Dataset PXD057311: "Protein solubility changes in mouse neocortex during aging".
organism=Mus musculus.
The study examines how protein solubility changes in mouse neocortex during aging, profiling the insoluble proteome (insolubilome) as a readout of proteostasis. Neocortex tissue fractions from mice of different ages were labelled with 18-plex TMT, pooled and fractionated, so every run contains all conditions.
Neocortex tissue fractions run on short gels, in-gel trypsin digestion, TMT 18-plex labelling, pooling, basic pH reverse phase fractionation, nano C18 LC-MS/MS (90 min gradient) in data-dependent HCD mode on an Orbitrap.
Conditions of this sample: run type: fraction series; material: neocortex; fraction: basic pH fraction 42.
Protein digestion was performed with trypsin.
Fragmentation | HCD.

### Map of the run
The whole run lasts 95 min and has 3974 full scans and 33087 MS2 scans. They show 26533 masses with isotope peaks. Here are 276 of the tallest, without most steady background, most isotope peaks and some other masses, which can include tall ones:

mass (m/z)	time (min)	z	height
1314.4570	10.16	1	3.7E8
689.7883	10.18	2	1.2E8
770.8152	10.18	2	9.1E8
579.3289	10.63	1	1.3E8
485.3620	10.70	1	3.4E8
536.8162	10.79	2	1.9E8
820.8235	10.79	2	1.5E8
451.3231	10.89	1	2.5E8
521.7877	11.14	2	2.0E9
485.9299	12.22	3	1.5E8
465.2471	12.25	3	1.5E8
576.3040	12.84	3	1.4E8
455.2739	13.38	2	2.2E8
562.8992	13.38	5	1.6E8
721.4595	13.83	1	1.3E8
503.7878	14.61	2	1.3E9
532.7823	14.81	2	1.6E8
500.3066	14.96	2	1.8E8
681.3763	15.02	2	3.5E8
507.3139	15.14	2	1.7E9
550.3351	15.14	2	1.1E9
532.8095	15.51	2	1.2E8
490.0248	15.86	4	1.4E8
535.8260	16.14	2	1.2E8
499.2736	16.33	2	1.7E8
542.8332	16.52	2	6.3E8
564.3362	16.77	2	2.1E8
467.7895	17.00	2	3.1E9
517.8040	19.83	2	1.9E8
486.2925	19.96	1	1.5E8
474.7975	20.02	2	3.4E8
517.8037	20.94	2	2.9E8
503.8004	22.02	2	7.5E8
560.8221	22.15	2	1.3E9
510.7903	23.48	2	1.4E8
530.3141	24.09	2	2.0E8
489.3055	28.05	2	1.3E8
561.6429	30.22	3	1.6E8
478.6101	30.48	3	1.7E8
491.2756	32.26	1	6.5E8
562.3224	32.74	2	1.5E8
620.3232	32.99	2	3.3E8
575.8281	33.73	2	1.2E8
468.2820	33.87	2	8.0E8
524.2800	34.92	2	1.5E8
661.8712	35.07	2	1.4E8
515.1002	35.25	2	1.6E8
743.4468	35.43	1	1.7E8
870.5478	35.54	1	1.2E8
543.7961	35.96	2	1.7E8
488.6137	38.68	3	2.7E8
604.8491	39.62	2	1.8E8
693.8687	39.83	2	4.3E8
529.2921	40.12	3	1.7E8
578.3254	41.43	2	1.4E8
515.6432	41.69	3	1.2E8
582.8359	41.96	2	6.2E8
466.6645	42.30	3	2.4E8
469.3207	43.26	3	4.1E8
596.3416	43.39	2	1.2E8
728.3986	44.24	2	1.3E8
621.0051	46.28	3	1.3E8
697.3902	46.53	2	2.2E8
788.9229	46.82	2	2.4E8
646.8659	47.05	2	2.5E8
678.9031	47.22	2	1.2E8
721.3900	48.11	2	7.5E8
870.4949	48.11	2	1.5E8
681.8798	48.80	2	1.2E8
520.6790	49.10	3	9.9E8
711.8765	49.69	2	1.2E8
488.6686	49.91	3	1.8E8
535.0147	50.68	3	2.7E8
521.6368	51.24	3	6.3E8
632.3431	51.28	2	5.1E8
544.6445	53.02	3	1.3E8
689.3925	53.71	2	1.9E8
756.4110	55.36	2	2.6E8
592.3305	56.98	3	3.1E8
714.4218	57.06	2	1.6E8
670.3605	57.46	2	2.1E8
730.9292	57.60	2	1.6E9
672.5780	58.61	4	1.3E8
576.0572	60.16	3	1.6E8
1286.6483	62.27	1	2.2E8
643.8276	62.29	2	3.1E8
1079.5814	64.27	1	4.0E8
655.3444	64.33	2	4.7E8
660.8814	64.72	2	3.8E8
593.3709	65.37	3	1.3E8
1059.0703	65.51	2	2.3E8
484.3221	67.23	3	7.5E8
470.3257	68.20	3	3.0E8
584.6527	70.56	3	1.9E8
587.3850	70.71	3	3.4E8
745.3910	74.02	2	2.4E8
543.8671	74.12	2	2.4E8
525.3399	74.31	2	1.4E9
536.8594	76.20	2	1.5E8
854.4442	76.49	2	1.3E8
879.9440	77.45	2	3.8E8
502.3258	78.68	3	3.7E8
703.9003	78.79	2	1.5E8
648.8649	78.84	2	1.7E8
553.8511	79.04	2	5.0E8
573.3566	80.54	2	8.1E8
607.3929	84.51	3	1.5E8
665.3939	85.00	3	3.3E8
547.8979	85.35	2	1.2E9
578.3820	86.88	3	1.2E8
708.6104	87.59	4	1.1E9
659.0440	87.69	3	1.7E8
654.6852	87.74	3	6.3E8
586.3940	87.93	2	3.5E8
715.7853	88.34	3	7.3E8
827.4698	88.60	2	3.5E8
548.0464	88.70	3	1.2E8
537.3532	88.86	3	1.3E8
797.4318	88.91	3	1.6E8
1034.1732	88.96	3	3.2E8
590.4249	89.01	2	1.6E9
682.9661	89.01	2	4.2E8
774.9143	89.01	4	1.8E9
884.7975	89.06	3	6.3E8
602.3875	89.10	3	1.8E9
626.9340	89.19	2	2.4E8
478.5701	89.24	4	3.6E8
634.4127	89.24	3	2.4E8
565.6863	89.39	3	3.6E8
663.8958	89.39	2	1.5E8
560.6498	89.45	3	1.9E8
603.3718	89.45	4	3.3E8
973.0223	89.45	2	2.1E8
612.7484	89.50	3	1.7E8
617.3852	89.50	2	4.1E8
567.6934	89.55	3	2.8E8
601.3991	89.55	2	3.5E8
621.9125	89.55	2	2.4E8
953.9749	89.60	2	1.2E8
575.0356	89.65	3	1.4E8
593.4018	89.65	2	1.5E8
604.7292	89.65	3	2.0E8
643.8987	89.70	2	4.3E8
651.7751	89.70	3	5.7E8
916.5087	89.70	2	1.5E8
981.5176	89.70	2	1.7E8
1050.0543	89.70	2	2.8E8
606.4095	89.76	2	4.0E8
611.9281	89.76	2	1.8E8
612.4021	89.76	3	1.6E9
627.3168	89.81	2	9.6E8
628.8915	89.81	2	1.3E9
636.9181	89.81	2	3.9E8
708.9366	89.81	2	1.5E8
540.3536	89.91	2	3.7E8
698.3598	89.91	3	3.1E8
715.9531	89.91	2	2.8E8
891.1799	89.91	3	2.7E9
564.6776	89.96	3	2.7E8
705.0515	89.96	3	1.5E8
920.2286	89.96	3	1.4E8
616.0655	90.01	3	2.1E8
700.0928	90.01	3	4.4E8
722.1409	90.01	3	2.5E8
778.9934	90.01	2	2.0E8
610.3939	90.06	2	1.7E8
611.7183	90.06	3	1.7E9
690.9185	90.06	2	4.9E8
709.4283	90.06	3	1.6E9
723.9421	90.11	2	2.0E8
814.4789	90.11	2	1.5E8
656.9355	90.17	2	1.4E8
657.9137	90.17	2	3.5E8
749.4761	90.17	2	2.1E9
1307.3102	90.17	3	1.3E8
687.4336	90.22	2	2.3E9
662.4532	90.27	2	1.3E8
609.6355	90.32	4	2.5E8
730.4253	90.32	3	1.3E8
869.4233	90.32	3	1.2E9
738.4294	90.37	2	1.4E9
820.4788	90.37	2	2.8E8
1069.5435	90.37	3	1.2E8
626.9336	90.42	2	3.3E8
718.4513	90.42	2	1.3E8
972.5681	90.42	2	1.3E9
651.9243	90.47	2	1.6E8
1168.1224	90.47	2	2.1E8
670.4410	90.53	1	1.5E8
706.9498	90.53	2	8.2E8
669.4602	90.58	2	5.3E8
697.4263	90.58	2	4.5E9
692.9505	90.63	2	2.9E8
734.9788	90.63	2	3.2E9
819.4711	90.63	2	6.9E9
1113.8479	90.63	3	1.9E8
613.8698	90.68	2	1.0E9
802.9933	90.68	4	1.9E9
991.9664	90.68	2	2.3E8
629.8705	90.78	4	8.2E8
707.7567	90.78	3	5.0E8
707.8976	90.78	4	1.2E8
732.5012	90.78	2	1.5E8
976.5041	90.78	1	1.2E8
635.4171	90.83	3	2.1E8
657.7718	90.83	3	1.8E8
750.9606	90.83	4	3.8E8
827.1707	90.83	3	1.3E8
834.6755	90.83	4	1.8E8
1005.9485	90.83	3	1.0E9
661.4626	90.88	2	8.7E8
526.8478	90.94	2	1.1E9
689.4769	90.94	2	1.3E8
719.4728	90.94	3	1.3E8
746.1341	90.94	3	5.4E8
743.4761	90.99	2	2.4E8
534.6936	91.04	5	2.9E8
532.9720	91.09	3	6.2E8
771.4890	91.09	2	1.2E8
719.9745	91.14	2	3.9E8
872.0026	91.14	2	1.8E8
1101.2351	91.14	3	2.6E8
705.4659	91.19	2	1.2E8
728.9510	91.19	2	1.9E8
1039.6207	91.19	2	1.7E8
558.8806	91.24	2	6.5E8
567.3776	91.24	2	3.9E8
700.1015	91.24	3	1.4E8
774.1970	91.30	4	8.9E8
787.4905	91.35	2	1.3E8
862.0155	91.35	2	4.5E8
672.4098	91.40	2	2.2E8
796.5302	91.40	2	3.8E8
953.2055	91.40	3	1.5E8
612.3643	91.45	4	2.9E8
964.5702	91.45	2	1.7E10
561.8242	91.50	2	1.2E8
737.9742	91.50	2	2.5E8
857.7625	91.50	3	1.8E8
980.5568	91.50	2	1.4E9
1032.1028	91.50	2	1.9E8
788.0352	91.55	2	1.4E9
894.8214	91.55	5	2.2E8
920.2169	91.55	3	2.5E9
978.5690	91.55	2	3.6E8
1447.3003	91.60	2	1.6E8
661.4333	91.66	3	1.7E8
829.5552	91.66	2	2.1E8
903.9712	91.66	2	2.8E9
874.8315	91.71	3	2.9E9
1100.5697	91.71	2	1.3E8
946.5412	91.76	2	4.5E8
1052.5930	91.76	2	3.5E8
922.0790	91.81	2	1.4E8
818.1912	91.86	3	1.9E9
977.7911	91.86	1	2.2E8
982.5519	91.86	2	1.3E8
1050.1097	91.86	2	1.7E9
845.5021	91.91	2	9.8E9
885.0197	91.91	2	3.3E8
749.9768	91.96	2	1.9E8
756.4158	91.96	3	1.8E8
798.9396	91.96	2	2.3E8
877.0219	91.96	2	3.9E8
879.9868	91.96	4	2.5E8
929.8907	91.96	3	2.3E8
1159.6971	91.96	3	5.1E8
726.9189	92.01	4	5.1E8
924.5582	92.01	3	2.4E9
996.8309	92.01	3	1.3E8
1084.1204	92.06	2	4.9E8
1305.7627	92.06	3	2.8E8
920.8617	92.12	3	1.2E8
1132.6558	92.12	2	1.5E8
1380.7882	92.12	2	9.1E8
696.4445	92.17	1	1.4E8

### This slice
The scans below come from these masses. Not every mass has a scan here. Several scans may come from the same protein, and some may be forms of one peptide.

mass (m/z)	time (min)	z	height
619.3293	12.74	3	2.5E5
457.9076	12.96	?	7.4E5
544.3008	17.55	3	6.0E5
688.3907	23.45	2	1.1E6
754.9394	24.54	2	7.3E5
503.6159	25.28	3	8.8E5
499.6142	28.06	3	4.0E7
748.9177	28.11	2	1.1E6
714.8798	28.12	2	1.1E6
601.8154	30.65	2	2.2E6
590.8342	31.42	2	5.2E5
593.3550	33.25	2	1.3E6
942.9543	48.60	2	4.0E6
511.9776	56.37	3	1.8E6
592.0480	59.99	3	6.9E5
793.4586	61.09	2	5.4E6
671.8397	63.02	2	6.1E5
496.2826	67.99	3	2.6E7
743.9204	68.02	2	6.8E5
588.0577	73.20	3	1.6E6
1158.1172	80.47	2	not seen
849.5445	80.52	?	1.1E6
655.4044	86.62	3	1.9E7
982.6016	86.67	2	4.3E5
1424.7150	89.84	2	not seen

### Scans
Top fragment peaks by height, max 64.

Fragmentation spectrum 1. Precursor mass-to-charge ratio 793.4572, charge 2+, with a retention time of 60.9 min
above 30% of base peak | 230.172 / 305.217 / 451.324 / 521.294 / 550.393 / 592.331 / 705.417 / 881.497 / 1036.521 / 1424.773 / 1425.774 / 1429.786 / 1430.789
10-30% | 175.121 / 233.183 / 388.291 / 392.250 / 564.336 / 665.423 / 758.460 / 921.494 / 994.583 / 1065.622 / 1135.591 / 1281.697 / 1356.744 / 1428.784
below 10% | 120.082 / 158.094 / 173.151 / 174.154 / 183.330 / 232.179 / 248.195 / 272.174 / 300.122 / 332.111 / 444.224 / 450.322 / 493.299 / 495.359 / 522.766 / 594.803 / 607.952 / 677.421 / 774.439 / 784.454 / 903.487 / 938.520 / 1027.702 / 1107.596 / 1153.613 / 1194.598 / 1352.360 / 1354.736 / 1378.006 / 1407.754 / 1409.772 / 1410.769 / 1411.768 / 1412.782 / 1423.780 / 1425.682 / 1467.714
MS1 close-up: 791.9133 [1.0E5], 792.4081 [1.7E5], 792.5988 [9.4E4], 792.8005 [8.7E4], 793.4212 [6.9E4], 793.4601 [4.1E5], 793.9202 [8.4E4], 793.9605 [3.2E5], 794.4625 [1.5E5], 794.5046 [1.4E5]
Peak identities:
451.32  y1
550.39  y2
665.42  y3
881.50  y5
994.58  y6
1065.62  y7
392.25  b1
521.29  b2
592.33  b3
705.42  b4
921.49  b6
1036.52  b7
1135.59  b8
774.44  b5-H2O
903.49  b6-H2O
493.30  a2
564.34  a3
677.42  a4
1107.60  a8
784.45  parent-H2O 2+
332.11  int SED
305.22  whole tag
Proposed peptides:
1) [TMTpro]-SEALSEDVK[TMTpro]	0.99
Source protein: E3 ubiquitin-protein ligase TTC3 (Ttc3, O88196)

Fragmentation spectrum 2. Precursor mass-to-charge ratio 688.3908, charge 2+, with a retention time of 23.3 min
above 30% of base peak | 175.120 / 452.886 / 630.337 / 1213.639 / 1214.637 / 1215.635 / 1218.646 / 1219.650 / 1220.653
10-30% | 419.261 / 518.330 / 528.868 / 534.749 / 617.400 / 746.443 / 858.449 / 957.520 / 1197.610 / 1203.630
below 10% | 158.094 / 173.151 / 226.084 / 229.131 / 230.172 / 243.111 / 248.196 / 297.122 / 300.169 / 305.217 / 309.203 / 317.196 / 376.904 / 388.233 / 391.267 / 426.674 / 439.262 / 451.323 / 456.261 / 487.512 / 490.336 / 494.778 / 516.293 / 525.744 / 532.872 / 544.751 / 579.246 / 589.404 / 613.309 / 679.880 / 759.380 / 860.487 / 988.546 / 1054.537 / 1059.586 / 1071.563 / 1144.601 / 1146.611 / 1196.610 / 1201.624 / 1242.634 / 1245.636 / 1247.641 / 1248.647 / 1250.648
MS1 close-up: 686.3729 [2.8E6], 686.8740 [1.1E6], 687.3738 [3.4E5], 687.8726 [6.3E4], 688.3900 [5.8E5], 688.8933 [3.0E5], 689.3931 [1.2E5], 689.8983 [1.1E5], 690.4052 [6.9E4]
Peak identities:
175.12  y1
317.20  y3
388.23  y4
516.29  y5
630.34  y6
759.38  y7
858.45  y8
957.52  y9
419.26  b1
518.33  b2
617.40  b3
746.44  b4
860.49  b5
988.55  b6
1059.59  b7
158.09  y1-NH3
229.13  y2-NH3
300.17  y3-NH3
613.31  y6-NH3
391.27  a1
490.34  a2
589.40  a3
679.88  parent-NH3 2+
305.22  whole tag
Proposed peptides:
1) [TMTpro]-NVVENQAAAR	0.99
Source protein: Next to BRCA1 gene 1 protein (Nbr1, P97432)

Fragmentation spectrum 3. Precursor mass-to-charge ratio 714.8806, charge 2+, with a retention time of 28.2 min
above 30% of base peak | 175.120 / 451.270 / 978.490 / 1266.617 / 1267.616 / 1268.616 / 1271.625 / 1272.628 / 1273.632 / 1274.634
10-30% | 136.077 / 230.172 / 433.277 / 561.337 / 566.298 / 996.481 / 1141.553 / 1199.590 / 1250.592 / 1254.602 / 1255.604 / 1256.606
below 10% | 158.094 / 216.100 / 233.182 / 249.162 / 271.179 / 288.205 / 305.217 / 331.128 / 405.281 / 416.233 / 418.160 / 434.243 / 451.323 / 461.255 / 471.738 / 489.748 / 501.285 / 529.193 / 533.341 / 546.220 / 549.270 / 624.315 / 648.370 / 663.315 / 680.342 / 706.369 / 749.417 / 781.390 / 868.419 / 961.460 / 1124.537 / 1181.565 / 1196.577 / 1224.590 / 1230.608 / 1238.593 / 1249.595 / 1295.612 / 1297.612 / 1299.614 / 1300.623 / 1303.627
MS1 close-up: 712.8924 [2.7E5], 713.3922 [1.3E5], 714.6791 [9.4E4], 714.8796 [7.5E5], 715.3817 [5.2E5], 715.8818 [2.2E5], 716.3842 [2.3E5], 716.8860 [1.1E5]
Peak identities:
175.12  y1
288.21  y2
451.27  y3
566.30  y4
680.34  y5
781.39  y6
868.42  y7
996.48  y8
433.28  b1
561.34  b2
648.37  b3
749.42  b4
978.49  b6
1141.55  b7
158.09  y1-NH3
271.18  y2-NH3
434.24  y3-NH3
549.27  y4-NH3
663.32  y5-NH3
961.46  b6-NH3
1124.54  b7-NH3
405.28  a1
533.34  a2
706.37  parent-NH3 2+
331.13  int TND
418.16  int STND
136.08  immonium Y
305.22  whole tag
Proposed peptides:
1) [TMTpro]-QQSTNDYIR	0.99
Source protein: CKLF-like MARVEL transmembrane domain-containing protein 4 (Cmtm4, Q8CJ61)

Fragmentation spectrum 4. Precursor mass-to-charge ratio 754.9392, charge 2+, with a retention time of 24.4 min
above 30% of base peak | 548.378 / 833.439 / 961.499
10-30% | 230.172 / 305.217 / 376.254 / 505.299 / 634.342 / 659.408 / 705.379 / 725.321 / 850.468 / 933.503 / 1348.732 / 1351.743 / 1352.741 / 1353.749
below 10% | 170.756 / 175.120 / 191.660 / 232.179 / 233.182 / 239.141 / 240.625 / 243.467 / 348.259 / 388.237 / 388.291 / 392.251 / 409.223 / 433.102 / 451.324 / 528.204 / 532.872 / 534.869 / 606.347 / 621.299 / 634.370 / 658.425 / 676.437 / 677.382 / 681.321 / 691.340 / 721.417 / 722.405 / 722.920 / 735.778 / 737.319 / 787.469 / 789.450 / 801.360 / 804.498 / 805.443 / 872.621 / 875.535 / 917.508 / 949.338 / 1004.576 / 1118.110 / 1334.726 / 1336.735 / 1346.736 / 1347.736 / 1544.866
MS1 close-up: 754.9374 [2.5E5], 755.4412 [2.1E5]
Peak identities:
451.32  y1
548.38  y2
676.44  y3
804.50  y4
875.54  y5
1004.58  y6
376.25  b1
505.30  b2
634.34  b3
705.38  b4
833.44  b5
961.50  b6
658.43  y3-H2O
659.41  y3-NH3
787.47  y4-NH3
348.26  a1
606.35  a3
677.38  a4
805.44  a5
933.50  a6
305.22  whole tag
Proposed peptides:
1) [TMTpro]-AEEAQQPK[TMTpro]	0.99
Source protein: Guanine nucleotide exchange factor VAV3 (Vav3, Q9R0C8)

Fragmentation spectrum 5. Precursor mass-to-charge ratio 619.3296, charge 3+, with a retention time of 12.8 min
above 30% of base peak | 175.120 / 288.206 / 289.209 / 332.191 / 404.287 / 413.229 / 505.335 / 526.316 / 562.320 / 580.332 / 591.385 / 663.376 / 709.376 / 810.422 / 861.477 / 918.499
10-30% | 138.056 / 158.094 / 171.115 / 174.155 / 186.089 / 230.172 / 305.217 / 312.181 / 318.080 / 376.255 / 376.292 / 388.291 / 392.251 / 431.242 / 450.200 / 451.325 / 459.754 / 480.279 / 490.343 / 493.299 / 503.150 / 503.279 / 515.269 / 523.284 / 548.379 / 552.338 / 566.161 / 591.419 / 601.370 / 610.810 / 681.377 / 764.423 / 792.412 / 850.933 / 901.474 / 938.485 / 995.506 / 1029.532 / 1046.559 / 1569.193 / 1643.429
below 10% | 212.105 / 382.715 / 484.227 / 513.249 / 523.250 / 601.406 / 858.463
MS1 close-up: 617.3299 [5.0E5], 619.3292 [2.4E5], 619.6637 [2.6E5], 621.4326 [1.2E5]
Peak identities:
175.12  y1
312.18  y2
413.23  y3
526.32  y4
663.38  y5
332.19  y5 2+
764.42  y6
382.72  y6 2+
861.48  y7
431.24  y7 2+
918.50  y8
459.75  y8 2+
1046.56  y9
392.25  b1
493.30  b2
580.33  b3
709.38  b4
810.42  b5
938.49  b6
995.51  b7
158.09  y1-NH3
901.47  y8-NH3
1029.53  y9-NH3
515.27  y9-NH3 2+
562.32  b3-H2O
792.41  b5-H2O
552.34  a3
681.38  a4
186.09  int QG
305.22  whole tag
Proposed peptides:
1) [TMTpro]-STSETQGPTHLTHR	0.99
Source protein: DNA-directed RNA polymerase II subunit GRINL1A (Polr2m, Q6P6I6)

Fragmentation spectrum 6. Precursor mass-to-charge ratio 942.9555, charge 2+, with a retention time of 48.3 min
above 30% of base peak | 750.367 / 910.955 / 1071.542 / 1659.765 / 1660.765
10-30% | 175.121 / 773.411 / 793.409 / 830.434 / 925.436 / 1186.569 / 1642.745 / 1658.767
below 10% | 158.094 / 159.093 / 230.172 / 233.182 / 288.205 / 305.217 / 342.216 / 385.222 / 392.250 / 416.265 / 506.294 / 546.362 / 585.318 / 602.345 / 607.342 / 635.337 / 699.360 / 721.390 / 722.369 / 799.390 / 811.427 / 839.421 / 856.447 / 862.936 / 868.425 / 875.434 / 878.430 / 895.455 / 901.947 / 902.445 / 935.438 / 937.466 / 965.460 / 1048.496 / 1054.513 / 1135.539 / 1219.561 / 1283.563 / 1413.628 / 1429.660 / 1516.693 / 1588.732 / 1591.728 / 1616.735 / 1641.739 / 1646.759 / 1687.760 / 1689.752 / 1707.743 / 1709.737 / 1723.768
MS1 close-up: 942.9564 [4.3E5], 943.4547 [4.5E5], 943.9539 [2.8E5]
Peak identities:
175.12  y1
288.21  y2
416.27  y3
602.35  y4
773.41  y6
1135.54  y9
392.25  b1
506.29  b2
635.34  b3
750.37  b4
878.43  b5
965.46  b6
1283.56  b9
158.09  y1-NH3
585.32  y4-NH3
699.36  y5-NH3
856.45  y7-CH4SO
1071.54  y9-CH4SO
1186.57  y10-CH4SO
1429.66  y12-CH4SO
1048.50  b7-CH4SO
1219.56  b9-CH4SO
607.34  a3
722.37  a4
937.47  a6
910.96  parent-CH4SO 2+
159.09  immonium W
305.22  whole tag
Proposed peptides:
1) [TMTpro]-SNEDQSM[Oxidation]GNWQIR	0.99
Source protein: Prelamin-A/C (Lmna, P48678)

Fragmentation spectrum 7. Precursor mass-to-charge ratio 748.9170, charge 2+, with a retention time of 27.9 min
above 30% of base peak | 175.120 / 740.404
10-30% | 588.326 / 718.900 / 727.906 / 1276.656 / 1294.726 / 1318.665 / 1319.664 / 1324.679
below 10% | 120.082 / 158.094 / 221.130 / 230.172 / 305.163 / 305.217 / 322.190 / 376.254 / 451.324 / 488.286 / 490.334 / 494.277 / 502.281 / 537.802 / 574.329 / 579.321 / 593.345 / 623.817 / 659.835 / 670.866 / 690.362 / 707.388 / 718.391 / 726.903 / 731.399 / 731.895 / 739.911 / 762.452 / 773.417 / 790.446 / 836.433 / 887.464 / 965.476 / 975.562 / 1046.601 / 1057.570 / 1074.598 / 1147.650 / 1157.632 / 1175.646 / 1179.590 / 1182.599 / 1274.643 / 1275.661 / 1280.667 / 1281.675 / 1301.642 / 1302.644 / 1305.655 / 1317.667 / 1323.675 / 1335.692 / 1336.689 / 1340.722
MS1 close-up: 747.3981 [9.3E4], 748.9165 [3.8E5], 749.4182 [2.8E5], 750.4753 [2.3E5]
Peak identities:
175.12  y1
322.19  y2
494.28  y4
593.35  y5
707.39  y6
836.43  y7
965.48  y8
376.25  b1
790.45  b4
502.28  b6 2+
1074.60  b7
537.80  b7 2+
1175.65  b8
588.33  b8 2+
158.09  y1-NH3
305.16  y2-NH3
690.36  y6-NH3
773.42  b4-NH3
887.46  b5-NH3
1057.57  b7-NH3
1157.63  b8-H2O
579.32  b8-H2O 2+
762.45  a4
1046.60  a7
1147.65  a8
739.91  parent-H2O 2+
740.40  parent-NH3 2+
120.08  immonium F
305.22  whole tag
Proposed peptides:
1) [TMTpro]-AREENVATFR	0.99
Source protein: Neurexin-3 (Nrxn3, Q6P9K9)

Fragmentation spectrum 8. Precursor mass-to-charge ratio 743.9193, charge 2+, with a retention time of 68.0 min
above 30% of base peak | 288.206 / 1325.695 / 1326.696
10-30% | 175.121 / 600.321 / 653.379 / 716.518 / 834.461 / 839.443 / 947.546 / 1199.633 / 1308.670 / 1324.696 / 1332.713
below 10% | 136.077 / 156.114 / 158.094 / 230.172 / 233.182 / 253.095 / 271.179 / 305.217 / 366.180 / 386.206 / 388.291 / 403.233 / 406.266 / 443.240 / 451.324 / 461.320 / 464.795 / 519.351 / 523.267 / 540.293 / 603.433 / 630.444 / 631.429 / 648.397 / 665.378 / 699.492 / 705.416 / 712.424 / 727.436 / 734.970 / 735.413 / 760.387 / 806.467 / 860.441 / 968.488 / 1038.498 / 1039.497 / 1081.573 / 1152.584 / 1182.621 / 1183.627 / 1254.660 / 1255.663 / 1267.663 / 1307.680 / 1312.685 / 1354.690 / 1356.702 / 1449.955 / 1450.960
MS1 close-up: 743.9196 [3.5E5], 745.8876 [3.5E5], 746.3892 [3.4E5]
Peak identities:
175.12  y1
288.21  y2
403.23  y3
540.29  y4
653.38  y5
839.44  y7
968.49  y8
1081.57  y9
406.27  b1
519.35  b2
648.40  b3
705.42  b4
834.46  b5
947.55  b6
1199.63  b8
600.32  b8 2+
158.09  y1-NH3
271.18  y2-NH3
386.21  y3-NH3
523.27  y4-NH3
806.47  a5
735.41  parent-NH3 2+
253.10  int HD
366.18  int LHD
305.22  whole tag
Proposed peptides:
1) [TMTpro]-TLEGELHDLR	0.99
Source protein: Prelamin-A/C (Lmna, P48678)

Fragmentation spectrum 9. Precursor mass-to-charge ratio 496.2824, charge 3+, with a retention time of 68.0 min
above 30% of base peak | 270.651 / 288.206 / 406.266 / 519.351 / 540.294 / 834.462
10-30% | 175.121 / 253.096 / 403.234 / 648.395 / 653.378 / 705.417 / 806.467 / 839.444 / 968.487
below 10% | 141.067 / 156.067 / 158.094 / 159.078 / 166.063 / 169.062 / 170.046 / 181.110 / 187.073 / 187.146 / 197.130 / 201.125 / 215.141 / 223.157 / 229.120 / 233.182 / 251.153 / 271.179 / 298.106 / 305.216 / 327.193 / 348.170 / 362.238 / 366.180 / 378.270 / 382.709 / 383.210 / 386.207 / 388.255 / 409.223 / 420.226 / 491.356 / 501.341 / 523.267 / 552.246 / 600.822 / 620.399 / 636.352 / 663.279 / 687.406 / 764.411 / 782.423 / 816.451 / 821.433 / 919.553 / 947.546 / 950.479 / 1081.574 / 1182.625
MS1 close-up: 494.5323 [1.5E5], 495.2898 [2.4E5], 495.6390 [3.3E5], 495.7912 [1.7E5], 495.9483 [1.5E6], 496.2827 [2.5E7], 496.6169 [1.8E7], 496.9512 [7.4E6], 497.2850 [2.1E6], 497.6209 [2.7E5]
The same neutral mass as scan 8, at another charge and at about the same time. Shared peaks include scan 8's y1, y2, y3, y4, y5, y7, y8 and y9.
Peak identities:
175.12  y1
288.21  y2
403.23  y3
540.29  y4
270.65  y4 2+
653.38  y5
327.19  y5 2+
782.42  y6
839.44  y7
420.23  y7 2+
968.49  y8
1081.57  y9
406.27  b1
519.35  b2
648.40  b3
705.42  b4
834.46  b5
947.55  b6
158.09  y1-NH3
271.18  y2-NH3
386.21  y3-NH3
523.27  y4-NH3
636.35  y5-NH3
764.41  y6-H2O
382.71  y6-H2O 2+
821.43  y7-H2O
950.48  y8-H2O
501.34  b2-H2O
687.41  b4-H2O
816.45  b5-H2O
378.27  a1
491.36  a2
620.40  a3
806.47  a5
919.55  a6
159.08  int EG-CO
169.06  int EG-H2O
187.07  int EG
201.13  int DL-CO
223.16  int LH-CO
229.12  int DL
251.15  int LH
253.10  int HD
366.18  int LHD
305.22  whole tag
Proposed peptides:
1) [TMTpro]-TLEGELHDLR	0.99
Source protein: Prelamin-A/C (Lmna, P48678)

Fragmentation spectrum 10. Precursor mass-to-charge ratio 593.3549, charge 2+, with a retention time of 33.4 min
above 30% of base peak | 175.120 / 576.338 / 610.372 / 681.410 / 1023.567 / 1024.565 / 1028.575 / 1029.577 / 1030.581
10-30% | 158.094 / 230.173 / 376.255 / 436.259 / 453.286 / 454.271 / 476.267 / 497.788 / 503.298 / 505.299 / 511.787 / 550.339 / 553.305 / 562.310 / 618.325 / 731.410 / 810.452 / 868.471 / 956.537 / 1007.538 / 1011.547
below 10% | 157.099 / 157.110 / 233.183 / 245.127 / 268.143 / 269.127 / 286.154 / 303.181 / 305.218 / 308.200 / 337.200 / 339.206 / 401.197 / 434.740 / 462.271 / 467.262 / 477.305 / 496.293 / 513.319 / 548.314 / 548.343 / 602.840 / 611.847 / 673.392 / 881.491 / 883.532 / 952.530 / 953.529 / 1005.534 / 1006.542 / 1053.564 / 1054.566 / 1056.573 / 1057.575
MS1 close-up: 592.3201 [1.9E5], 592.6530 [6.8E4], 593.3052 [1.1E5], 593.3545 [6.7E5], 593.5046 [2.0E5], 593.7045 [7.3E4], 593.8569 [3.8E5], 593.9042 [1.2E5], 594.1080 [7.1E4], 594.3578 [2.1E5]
Peak identities:
175.12  y1
303.18  y2
513.32  y4
610.37  y5
681.41  y6
810.45  y7
376.26  b1
505.30  b2
576.34  b3
673.39  b4
883.53  b6
157.11  y1-H2O
158.09  y1-NH3
286.15  y2-NH3
496.29  y4-NH3
477.31  a2
548.34  a3
308.20  int PPL
339.21  int PLQ
436.26  int PPLQ
305.22  whole tag
Proposed peptides:
1) [TMTpro]-AEAPPLQR	0.99
Source protein: Interferon-inducible double-stranded RNA-dependent protein kinase activator A (Prkra, Q9WTX2)

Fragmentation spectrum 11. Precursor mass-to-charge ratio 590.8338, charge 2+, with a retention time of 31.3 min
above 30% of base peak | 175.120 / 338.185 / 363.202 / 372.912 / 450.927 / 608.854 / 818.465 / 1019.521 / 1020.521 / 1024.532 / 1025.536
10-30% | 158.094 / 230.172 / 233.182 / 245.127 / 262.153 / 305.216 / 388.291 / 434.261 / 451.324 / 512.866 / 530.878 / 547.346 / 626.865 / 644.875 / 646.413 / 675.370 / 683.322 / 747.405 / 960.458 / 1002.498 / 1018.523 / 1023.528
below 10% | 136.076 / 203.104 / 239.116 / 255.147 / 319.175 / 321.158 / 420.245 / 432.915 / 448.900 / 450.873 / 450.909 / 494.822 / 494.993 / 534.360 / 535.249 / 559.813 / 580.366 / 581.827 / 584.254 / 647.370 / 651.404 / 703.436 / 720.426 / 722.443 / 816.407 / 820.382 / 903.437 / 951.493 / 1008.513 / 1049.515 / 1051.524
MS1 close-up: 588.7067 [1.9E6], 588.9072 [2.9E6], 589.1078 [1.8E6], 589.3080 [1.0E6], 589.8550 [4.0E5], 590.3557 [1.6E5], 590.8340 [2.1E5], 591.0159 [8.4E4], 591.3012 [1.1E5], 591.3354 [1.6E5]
Peak identities:
175.12  y1
262.15  y2
363.20  y3
535.25  y5
747.41  y7
434.26  b1
547.35  b2
646.41  b3
703.44  b4
818.47  b5
158.09  y1-NH3
245.13  y2-NH3
581.83  parent-H2O 2+
305.22  whole tag
Proposed peptides:
1) [TMTpro]-ELVGDTSR	0.99
Source protein: Protein naked cuticle homolog 1 (Nkd1, Q99MH6)

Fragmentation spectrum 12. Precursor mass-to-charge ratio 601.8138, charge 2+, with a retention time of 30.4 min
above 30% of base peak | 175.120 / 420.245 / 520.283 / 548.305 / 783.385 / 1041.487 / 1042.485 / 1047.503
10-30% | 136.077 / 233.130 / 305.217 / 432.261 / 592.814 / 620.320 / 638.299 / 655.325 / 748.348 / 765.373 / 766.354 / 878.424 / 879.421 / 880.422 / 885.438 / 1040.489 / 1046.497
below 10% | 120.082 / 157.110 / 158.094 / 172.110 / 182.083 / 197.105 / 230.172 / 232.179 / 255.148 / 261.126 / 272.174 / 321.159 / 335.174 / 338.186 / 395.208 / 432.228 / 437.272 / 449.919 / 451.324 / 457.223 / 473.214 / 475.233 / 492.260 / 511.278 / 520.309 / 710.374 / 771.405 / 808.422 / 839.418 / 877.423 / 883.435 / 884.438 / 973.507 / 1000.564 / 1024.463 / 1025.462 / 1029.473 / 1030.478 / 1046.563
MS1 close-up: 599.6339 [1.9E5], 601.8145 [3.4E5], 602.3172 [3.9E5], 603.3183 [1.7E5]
Peak identities:
182.08  y1
338.19  y2
395.21  y3
655.33  y5
783.39  y6
420.25  b1
548.31  b2
808.42  b4
511.28  b6 2+
321.16  y2-NH3
638.30  y5-NH3
766.35  y6-NH3
520.31  a2
592.81  parent-H2O 2+
136.08  immonium Y
305.22  whole tag
Proposed peptides:
1) [TMTpro]-DQPYGRY	0.99
Source protein: KH domain-containing, RNA-binding, signal transduction-associated protein 3 (Khdrbs3, Q9R226)

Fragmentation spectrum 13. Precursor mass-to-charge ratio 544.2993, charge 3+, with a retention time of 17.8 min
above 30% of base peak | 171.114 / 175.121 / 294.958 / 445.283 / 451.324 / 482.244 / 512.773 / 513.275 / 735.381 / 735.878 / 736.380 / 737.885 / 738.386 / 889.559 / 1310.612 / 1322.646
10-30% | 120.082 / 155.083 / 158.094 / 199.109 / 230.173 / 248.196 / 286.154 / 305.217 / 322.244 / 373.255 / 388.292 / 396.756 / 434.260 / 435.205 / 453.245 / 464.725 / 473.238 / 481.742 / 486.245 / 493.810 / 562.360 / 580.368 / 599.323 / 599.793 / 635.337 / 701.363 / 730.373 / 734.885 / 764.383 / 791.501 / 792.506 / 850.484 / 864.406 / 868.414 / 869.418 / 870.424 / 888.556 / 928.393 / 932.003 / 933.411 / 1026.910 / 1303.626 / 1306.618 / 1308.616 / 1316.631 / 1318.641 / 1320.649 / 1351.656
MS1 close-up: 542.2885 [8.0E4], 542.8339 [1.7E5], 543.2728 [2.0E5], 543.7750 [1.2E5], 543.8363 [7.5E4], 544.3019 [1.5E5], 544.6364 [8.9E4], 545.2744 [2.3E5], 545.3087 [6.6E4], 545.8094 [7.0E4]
Peak identities:
451.32  y1
580.37  y2
599.32  y7 2+
434.26  b1
635.34  b3
764.38  b4
562.36  y2-H2O
850.48  y4-NH3
305.22  whole tag
Proposed peptides:
1) [TMTpro]-ENSEMREK[TMTpro]	0.90
Source protein: Janus kinase and microtubule interacting protein 2 (Jakmip2, D3YXK0)

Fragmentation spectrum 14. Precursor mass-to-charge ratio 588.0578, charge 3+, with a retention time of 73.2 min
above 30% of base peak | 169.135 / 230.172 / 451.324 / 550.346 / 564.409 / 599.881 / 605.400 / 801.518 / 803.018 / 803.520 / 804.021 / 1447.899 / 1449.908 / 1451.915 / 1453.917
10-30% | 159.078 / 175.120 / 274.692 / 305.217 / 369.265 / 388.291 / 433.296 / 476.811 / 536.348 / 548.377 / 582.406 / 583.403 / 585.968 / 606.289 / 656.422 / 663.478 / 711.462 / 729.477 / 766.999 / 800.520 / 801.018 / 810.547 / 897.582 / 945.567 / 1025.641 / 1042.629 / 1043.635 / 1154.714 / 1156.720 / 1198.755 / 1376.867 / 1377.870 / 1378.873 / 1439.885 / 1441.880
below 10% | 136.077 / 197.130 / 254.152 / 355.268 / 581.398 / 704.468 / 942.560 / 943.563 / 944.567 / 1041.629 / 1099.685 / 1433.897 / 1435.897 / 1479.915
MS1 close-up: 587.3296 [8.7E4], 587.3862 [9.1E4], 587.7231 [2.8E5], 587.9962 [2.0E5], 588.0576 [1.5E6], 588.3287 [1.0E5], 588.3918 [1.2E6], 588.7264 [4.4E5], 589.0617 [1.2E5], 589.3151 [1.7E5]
Peak identities:
451.32  y1
564.41  y2
663.48  y3
810.55  y4
897.58  y5
1025.64  y6
369.27  b1 2+
433.30  b2 2+
476.81  b3 2+
1099.69  b4
550.35  b4 2+
1198.76  b5
599.88  b5 2+
656.42  b6 2+
305.22  whole tag
Proposed peptides:
1) [TMTpro]-K[TMTpro]QSFVLK[TMTpro]	0.99
Source protein: Rho GDP-dissociation inhibitor 1 (Arhgdia, Q99PT1)

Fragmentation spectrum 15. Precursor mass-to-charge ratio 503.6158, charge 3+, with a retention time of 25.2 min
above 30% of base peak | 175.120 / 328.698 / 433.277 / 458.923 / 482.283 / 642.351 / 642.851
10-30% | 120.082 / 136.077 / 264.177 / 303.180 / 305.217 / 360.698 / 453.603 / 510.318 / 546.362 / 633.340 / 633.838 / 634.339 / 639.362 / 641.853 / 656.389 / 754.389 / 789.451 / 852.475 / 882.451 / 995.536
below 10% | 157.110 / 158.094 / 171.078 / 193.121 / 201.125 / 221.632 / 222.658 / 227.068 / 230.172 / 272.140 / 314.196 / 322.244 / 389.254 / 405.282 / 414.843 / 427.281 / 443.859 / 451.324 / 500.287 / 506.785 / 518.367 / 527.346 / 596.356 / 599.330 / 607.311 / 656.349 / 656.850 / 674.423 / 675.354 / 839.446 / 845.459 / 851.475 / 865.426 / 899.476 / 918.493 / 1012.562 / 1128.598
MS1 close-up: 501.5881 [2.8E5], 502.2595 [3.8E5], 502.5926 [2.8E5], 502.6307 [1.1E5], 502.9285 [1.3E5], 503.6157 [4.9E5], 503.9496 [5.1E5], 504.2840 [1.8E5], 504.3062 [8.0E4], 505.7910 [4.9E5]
Peak identities:
175.12  y1
222.66  y3 2+
360.70  y5 2+
433.28  b1
546.36  b2
674.42  b3
789.45  b4
918.49  b5
157.11  y1-H2O
158.09  y1-NH3
314.20  y2-NH3
427.28  y3-NH3
527.35  y4-CH4SO
656.39  y5-CH4SO
328.70  y5-CH4SO 2+
899.48  y7-CH4SO
1012.56  y8-CH4SO
405.28  a1
518.37  a2
482.28  parent-CH4SO 3+
305.22  whole tag
Proposed peptides:
1) [TMTpro]-QLQDEM[Oxidation]LRR	0.99
Source protein: Prelamin-A/C (Lmna, P48678)

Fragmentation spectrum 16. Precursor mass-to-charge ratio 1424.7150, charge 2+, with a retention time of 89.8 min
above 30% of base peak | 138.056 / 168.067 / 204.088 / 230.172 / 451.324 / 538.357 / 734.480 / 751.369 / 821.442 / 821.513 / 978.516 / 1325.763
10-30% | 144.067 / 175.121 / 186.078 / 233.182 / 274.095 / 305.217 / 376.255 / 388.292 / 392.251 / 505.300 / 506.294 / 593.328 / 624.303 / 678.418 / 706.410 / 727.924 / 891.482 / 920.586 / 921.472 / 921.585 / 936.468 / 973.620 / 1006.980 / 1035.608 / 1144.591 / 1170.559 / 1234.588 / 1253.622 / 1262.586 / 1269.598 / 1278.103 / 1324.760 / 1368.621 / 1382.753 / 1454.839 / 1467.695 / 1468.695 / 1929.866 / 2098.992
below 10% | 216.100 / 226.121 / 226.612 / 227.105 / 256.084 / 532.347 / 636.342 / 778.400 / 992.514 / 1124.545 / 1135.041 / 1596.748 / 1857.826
Peak identities:
451.32  y1
538.36  y2
734.48  y4
821.51  y5
920.59  y6
1035.61  y7
392.25  b1
506.29  b2
593.33  b3
706.41  b4
821.44  b5
936.47  b6
1124.55  b8
1368.62  b10
1467.70  b11
678.42  a4
305.22  whole tag
921.59  y6 iso1
1468.70  b11 iso1
Proposed peptides:
1) [TMTpro]-SNSLDDSTEDVQSMDVSPVSK[TMTpro]	0.99
Source protein: MAP7 domain-containing protein 2 (Map7d2, A2AG50)

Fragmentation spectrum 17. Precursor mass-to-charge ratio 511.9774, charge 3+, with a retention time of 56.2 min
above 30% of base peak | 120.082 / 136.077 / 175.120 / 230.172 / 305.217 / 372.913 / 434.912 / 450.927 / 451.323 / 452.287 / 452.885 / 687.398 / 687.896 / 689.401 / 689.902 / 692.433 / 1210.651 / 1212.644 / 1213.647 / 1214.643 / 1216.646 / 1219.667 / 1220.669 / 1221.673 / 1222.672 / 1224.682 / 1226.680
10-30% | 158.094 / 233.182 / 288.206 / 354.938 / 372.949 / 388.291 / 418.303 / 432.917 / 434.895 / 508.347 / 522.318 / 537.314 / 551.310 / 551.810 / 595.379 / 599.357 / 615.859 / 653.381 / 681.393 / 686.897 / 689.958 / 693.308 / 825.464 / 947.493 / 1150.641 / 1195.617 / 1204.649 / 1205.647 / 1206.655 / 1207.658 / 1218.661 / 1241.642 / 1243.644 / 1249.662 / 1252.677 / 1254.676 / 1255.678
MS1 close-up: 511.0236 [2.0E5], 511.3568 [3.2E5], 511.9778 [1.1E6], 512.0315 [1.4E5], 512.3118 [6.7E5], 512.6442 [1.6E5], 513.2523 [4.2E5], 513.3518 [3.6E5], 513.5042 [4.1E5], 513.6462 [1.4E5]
Peak identities:
451.32  y1
508.35  y2
595.38  y3
692.43  y4
452.29  b1
599.36  b2
825.46  b4-NH3
120.08  immonium F
305.22  whole tag
Proposed peptides:
1) [TMTpro]-FFSRPSGK[TMTpro]	0.90
Source protein: RRP12-like protein (Rrp12, Q6P5B0)

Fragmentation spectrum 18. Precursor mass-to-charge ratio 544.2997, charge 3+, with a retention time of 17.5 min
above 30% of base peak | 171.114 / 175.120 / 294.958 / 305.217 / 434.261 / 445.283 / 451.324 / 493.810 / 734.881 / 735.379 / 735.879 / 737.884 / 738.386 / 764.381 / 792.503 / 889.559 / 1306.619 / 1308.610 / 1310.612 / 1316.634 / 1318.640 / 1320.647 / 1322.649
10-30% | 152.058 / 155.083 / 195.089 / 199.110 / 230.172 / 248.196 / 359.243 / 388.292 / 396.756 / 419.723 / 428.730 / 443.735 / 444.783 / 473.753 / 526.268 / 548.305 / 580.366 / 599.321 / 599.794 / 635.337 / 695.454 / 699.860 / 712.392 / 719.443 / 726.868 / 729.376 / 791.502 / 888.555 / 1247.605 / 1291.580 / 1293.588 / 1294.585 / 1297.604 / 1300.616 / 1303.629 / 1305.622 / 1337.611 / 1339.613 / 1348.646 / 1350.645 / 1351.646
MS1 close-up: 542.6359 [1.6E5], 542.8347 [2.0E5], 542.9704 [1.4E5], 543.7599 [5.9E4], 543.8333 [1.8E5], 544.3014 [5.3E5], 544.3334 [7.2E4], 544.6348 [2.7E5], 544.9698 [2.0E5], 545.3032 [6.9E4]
Same precursor as scan 13 and at about the same time. Shared peaks include that scan's b1, b3, b4, y1, y2 and y7 2+.
Peak identities:
451.32  y1
580.37  y2
599.32  y7 2+
434.26  b1
548.31  b2
635.34  b3
764.38  b4
526.27  b6 2+
719.44  y3-NH3
305.22  whole tag
Proposed peptides:
1) [TMTpro]-ENSEMREK[TMTpro]	0.90
Source protein: Janus kinase and microtubule interacting protein 2 (Jakmip2, D3YXK0)

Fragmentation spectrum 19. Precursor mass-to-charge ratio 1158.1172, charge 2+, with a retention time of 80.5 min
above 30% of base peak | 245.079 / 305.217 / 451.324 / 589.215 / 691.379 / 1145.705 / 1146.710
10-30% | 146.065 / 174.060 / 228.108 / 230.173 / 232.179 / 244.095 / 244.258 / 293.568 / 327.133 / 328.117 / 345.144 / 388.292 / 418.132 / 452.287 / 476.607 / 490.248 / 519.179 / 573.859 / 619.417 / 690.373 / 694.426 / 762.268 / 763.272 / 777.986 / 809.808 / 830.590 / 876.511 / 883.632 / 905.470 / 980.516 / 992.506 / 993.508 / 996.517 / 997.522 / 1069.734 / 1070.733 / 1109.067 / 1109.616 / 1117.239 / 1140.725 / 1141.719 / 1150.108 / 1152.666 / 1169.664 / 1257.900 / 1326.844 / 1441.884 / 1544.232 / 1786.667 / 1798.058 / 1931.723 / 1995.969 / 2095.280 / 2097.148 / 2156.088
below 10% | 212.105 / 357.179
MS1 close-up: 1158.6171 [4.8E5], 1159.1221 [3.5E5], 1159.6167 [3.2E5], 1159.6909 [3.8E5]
Peak identities:
451.32  y1
883.63  y2
1069.73  y4
1326.84  y6
174.06  b1
418.13  b3
519.18  b4
762.27  b6
146.07  a1
305.22  whole tag
1070.73  y4 iso1
Proposed peptides:
1) [Acetyl]-MEDTQDLNEQSVK[TMTpro]K[TMTpro]	0.99
Source protein: Protein phosphatase EYA4 (Eya4, Q9Z191)

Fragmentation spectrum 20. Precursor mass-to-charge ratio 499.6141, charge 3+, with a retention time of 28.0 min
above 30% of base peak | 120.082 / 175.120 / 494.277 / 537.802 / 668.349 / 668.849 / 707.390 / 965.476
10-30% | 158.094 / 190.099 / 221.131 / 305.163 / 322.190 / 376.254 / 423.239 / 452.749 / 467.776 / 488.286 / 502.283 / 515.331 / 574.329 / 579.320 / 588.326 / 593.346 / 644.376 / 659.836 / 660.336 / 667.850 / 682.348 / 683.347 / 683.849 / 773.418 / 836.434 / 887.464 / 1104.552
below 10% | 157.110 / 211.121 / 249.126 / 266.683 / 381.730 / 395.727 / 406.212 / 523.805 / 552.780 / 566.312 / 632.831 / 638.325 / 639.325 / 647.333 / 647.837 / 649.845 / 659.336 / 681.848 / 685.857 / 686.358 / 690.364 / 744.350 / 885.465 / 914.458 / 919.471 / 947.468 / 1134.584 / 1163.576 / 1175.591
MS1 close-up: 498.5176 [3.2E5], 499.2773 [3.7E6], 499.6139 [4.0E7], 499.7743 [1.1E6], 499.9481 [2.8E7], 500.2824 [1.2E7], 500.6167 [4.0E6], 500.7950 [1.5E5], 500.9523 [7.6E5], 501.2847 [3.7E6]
Same neutral mass as scan 7, in a different charge state and at about the same time. Recurring here: scan 7's b8 2+, y1, y2, y4, y5, y6, y7 and y8.
Peak identities:
175.12  y1
322.19  y2
423.24  y3
494.28  y4
593.35  y5
707.39  y6
836.43  y7
965.48  y8
376.25  b1
266.68  b2 2+
395.73  b4 2+
452.75  b5 2+
502.28  b6 2+
537.80  b7 2+
588.33  b8 2+
157.11  y1-H2O
158.09  y1-NH3
305.16  y2-NH3
406.21  y3-NH3
690.36  y6-NH3
947.47  y8-H2O
1104.55  y9-NH3
552.78  y9-NH3 2+
515.33  b2-NH3
644.38  b3-NH3
773.42  b4-NH3
887.46  b5-NH3
579.32  b8-H2O 2+
221.13  int TF-CO
249.13  int TF
120.08  immonium F
Proposed peptides:
1) [TMTpro]-AREENVATFR	0.99
Source protein: Neurexin-3 (Nrxn3, Q6P9K9)

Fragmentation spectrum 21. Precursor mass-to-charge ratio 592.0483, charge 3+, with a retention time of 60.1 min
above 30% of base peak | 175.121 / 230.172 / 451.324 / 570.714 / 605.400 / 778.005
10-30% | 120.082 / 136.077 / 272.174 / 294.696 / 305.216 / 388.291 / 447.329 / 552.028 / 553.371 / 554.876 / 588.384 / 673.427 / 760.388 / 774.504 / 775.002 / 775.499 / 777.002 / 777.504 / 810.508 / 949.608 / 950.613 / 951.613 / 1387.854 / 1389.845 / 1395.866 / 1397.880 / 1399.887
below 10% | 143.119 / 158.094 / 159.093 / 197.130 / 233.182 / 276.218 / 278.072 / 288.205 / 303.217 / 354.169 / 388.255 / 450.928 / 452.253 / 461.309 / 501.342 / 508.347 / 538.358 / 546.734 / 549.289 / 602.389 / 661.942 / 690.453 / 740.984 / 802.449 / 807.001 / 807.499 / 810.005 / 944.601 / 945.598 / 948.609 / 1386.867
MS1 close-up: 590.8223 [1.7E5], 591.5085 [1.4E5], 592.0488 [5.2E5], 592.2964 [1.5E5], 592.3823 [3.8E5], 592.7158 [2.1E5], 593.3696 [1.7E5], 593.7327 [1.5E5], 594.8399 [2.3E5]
Peak identities:
451.32  y1
508.35  y2
605.40  y3
554.88  y5 2+
661.94  y7 2+
452.25  b1
501.34  b2-CH4SO
602.39  b3-CH4SO
673.43  b4-CH4SO
570.71  parent-CH4SO 3+
305.22  whole tag
Proposed peptides:
1) [TMTpro]-M[Oxidation]ITAK[TMTpro]PGK[TMTpro]	0.99
Source protein: Interferon-inducible double-stranded RNA-dependent protein kinase activator A (Prkra, Q9WTX2)

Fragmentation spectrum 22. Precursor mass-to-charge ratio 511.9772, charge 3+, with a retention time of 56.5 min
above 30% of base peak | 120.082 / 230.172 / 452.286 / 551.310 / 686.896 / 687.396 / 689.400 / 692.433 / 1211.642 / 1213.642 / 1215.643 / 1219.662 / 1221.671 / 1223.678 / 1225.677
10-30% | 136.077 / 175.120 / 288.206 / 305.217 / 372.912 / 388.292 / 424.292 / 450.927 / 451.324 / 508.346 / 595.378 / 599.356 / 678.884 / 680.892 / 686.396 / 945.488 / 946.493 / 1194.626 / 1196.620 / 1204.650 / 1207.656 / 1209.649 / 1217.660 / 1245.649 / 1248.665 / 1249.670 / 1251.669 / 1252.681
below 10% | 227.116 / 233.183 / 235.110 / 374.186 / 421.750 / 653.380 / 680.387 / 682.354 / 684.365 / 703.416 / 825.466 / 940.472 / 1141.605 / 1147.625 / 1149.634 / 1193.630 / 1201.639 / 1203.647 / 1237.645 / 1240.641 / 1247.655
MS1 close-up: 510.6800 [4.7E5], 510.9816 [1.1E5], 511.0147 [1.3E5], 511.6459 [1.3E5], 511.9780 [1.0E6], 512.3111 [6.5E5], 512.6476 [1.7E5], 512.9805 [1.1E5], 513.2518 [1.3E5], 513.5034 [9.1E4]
Same precursor as scan 17 and at about the same time. The peaks in common include that scan's b1, b2, y1, y2, y3 and y4.
Peak identities:
451.32  y1
508.35  y2
595.38  y3
692.43  y4
452.29  b1
599.36  b2
686.40  b3
421.75  b4 2+
825.47  b4-NH3
424.29  a1
120.08  immonium F
305.22  whole tag
Proposed peptides:
1) [TMTpro]-FFSRPSGK[TMTpro]	0.99
Source protein: RRP12-like protein (Rrp12, Q6P5B0)

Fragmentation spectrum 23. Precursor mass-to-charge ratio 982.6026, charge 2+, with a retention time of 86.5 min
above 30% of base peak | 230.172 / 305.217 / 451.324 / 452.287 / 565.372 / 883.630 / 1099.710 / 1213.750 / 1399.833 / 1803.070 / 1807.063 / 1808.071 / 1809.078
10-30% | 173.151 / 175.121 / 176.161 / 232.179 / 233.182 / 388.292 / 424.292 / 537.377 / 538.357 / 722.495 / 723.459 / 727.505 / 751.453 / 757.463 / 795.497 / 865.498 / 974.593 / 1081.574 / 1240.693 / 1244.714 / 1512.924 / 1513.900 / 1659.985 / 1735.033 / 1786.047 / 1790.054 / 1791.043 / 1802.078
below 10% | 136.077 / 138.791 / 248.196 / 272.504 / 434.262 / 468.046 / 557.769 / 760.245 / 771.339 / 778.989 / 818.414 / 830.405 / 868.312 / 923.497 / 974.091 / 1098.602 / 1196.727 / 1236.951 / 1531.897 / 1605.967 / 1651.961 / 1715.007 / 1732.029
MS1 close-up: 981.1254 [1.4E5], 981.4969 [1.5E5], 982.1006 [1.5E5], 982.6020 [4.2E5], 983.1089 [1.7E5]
Peak identities:
451.32  y1
883.63  y2
1099.71  y4
1213.75  y5
1399.83  y6
1512.92  y7
452.29  b1
565.37  b2
751.45  b3
865.50  b4
1081.57  b6
1196.73  y5-NH3
424.29  a1
537.38  a2
723.46  a3
974.09  parent-NH3 2+
305.22  whole tag
974.59  parent-NH3 2+ iso1
Proposed peptides:
1) [TMTpro]-FIWNSEK[TMTpro]K[TMTpro]	0.99
Source protein: Sodium/potassium-transporting ATPase subunit beta-1 (Atp1b1, P14094)

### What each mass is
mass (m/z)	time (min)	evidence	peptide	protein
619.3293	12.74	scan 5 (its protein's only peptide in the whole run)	[TMTpro]-STSETQGPTHLTHR	Polr2m (rests on one peptide)
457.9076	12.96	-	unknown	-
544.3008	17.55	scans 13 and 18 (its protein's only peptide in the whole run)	[TMTpro]-ENSEMREK[TMTpro]	Jakmip2 (rests on one peptide)
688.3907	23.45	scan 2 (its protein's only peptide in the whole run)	[TMTpro]-NVVENQAAAR	Nbr1 (rests on one peptide)
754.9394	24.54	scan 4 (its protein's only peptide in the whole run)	[TMTpro]-AEEAQQPK[TMTpro]	Vav3 (rests on one peptide)
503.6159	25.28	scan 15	[TMTpro]-QLQDEM[Oxidation]LRR	Lmna
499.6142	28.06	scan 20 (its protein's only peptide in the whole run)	[TMTpro]-AREENVATFR	Nrxn3 (rests on one peptide)
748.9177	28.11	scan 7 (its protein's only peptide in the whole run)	[TMTpro]-AREENVATFR	Nrxn3 (rests on one peptide)
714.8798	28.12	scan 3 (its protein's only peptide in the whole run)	[TMTpro]-QQSTNDYIR	Cmtm4 (rests on one peptide)
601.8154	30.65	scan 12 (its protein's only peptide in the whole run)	[TMTpro]-DQPYGRY	Khdrbs3 (rests on one peptide)
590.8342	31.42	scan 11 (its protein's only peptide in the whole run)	[TMTpro]-ELVGDTSR	Nkd1 (rests on one peptide)
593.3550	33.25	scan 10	[TMTpro]-AEAPPLQR	Prkra
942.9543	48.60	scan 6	[TMTpro]-SNEDQSM[Oxidation]GNWQIR	Lmna
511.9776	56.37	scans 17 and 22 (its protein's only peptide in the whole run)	[TMTpro]-FFSRPSGK[TMTpro]	Rrp12 (rests on one peptide)
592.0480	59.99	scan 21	[TMTpro]-M[Oxidation]ITAK[TMTpro]PGK[TMTpro]	Prkra
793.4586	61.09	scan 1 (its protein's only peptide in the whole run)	[TMTpro]-SEALSEDVK[TMTpro]	Ttc3 (rests on one peptide)
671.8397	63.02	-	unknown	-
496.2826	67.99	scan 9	[TMTpro]-TLEGELHDLR	Lmna
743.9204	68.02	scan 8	[TMTpro]-TLEGELHDLR	Lmna
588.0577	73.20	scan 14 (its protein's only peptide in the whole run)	[TMTpro]-K[TMTpro]QSFVLK[TMTpro]	Arhgdia (rests on one peptide)
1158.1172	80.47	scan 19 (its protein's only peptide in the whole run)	[Acetyl]-MEDTQDLNEQSVK[TMTpro]K[TMTpro]	Eya4 (rests on one peptide)
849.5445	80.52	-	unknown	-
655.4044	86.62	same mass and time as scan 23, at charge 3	[TMTpro]-FIWNSEK[TMTpro]K[TMTpro]	Atp1b1
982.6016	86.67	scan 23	[TMTpro]-FIWNSEK[TMTpro]K[TMTpro]	Atp1b1
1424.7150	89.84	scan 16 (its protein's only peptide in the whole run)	[TMTpro]-SNSLDDSTEDVQSMDVSPVSK[TMTpro]	Map7d2 (rests on one peptide)

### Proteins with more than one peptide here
- Scans 6, 8, 9 and 15: 3 peptides of Prelamin-A/C (Lmna, P48678). These scans cover residues 157-166, 182-190 and 458-470 of its 665 residues.
- Scans 10 and 21: 2 peptides of Interferon-inducible double-stranded RNA-dependent protein kinase activator A (Prkra, Q9WTX2). These scans cover residues 8-15 and 26-33 of its 313 residues.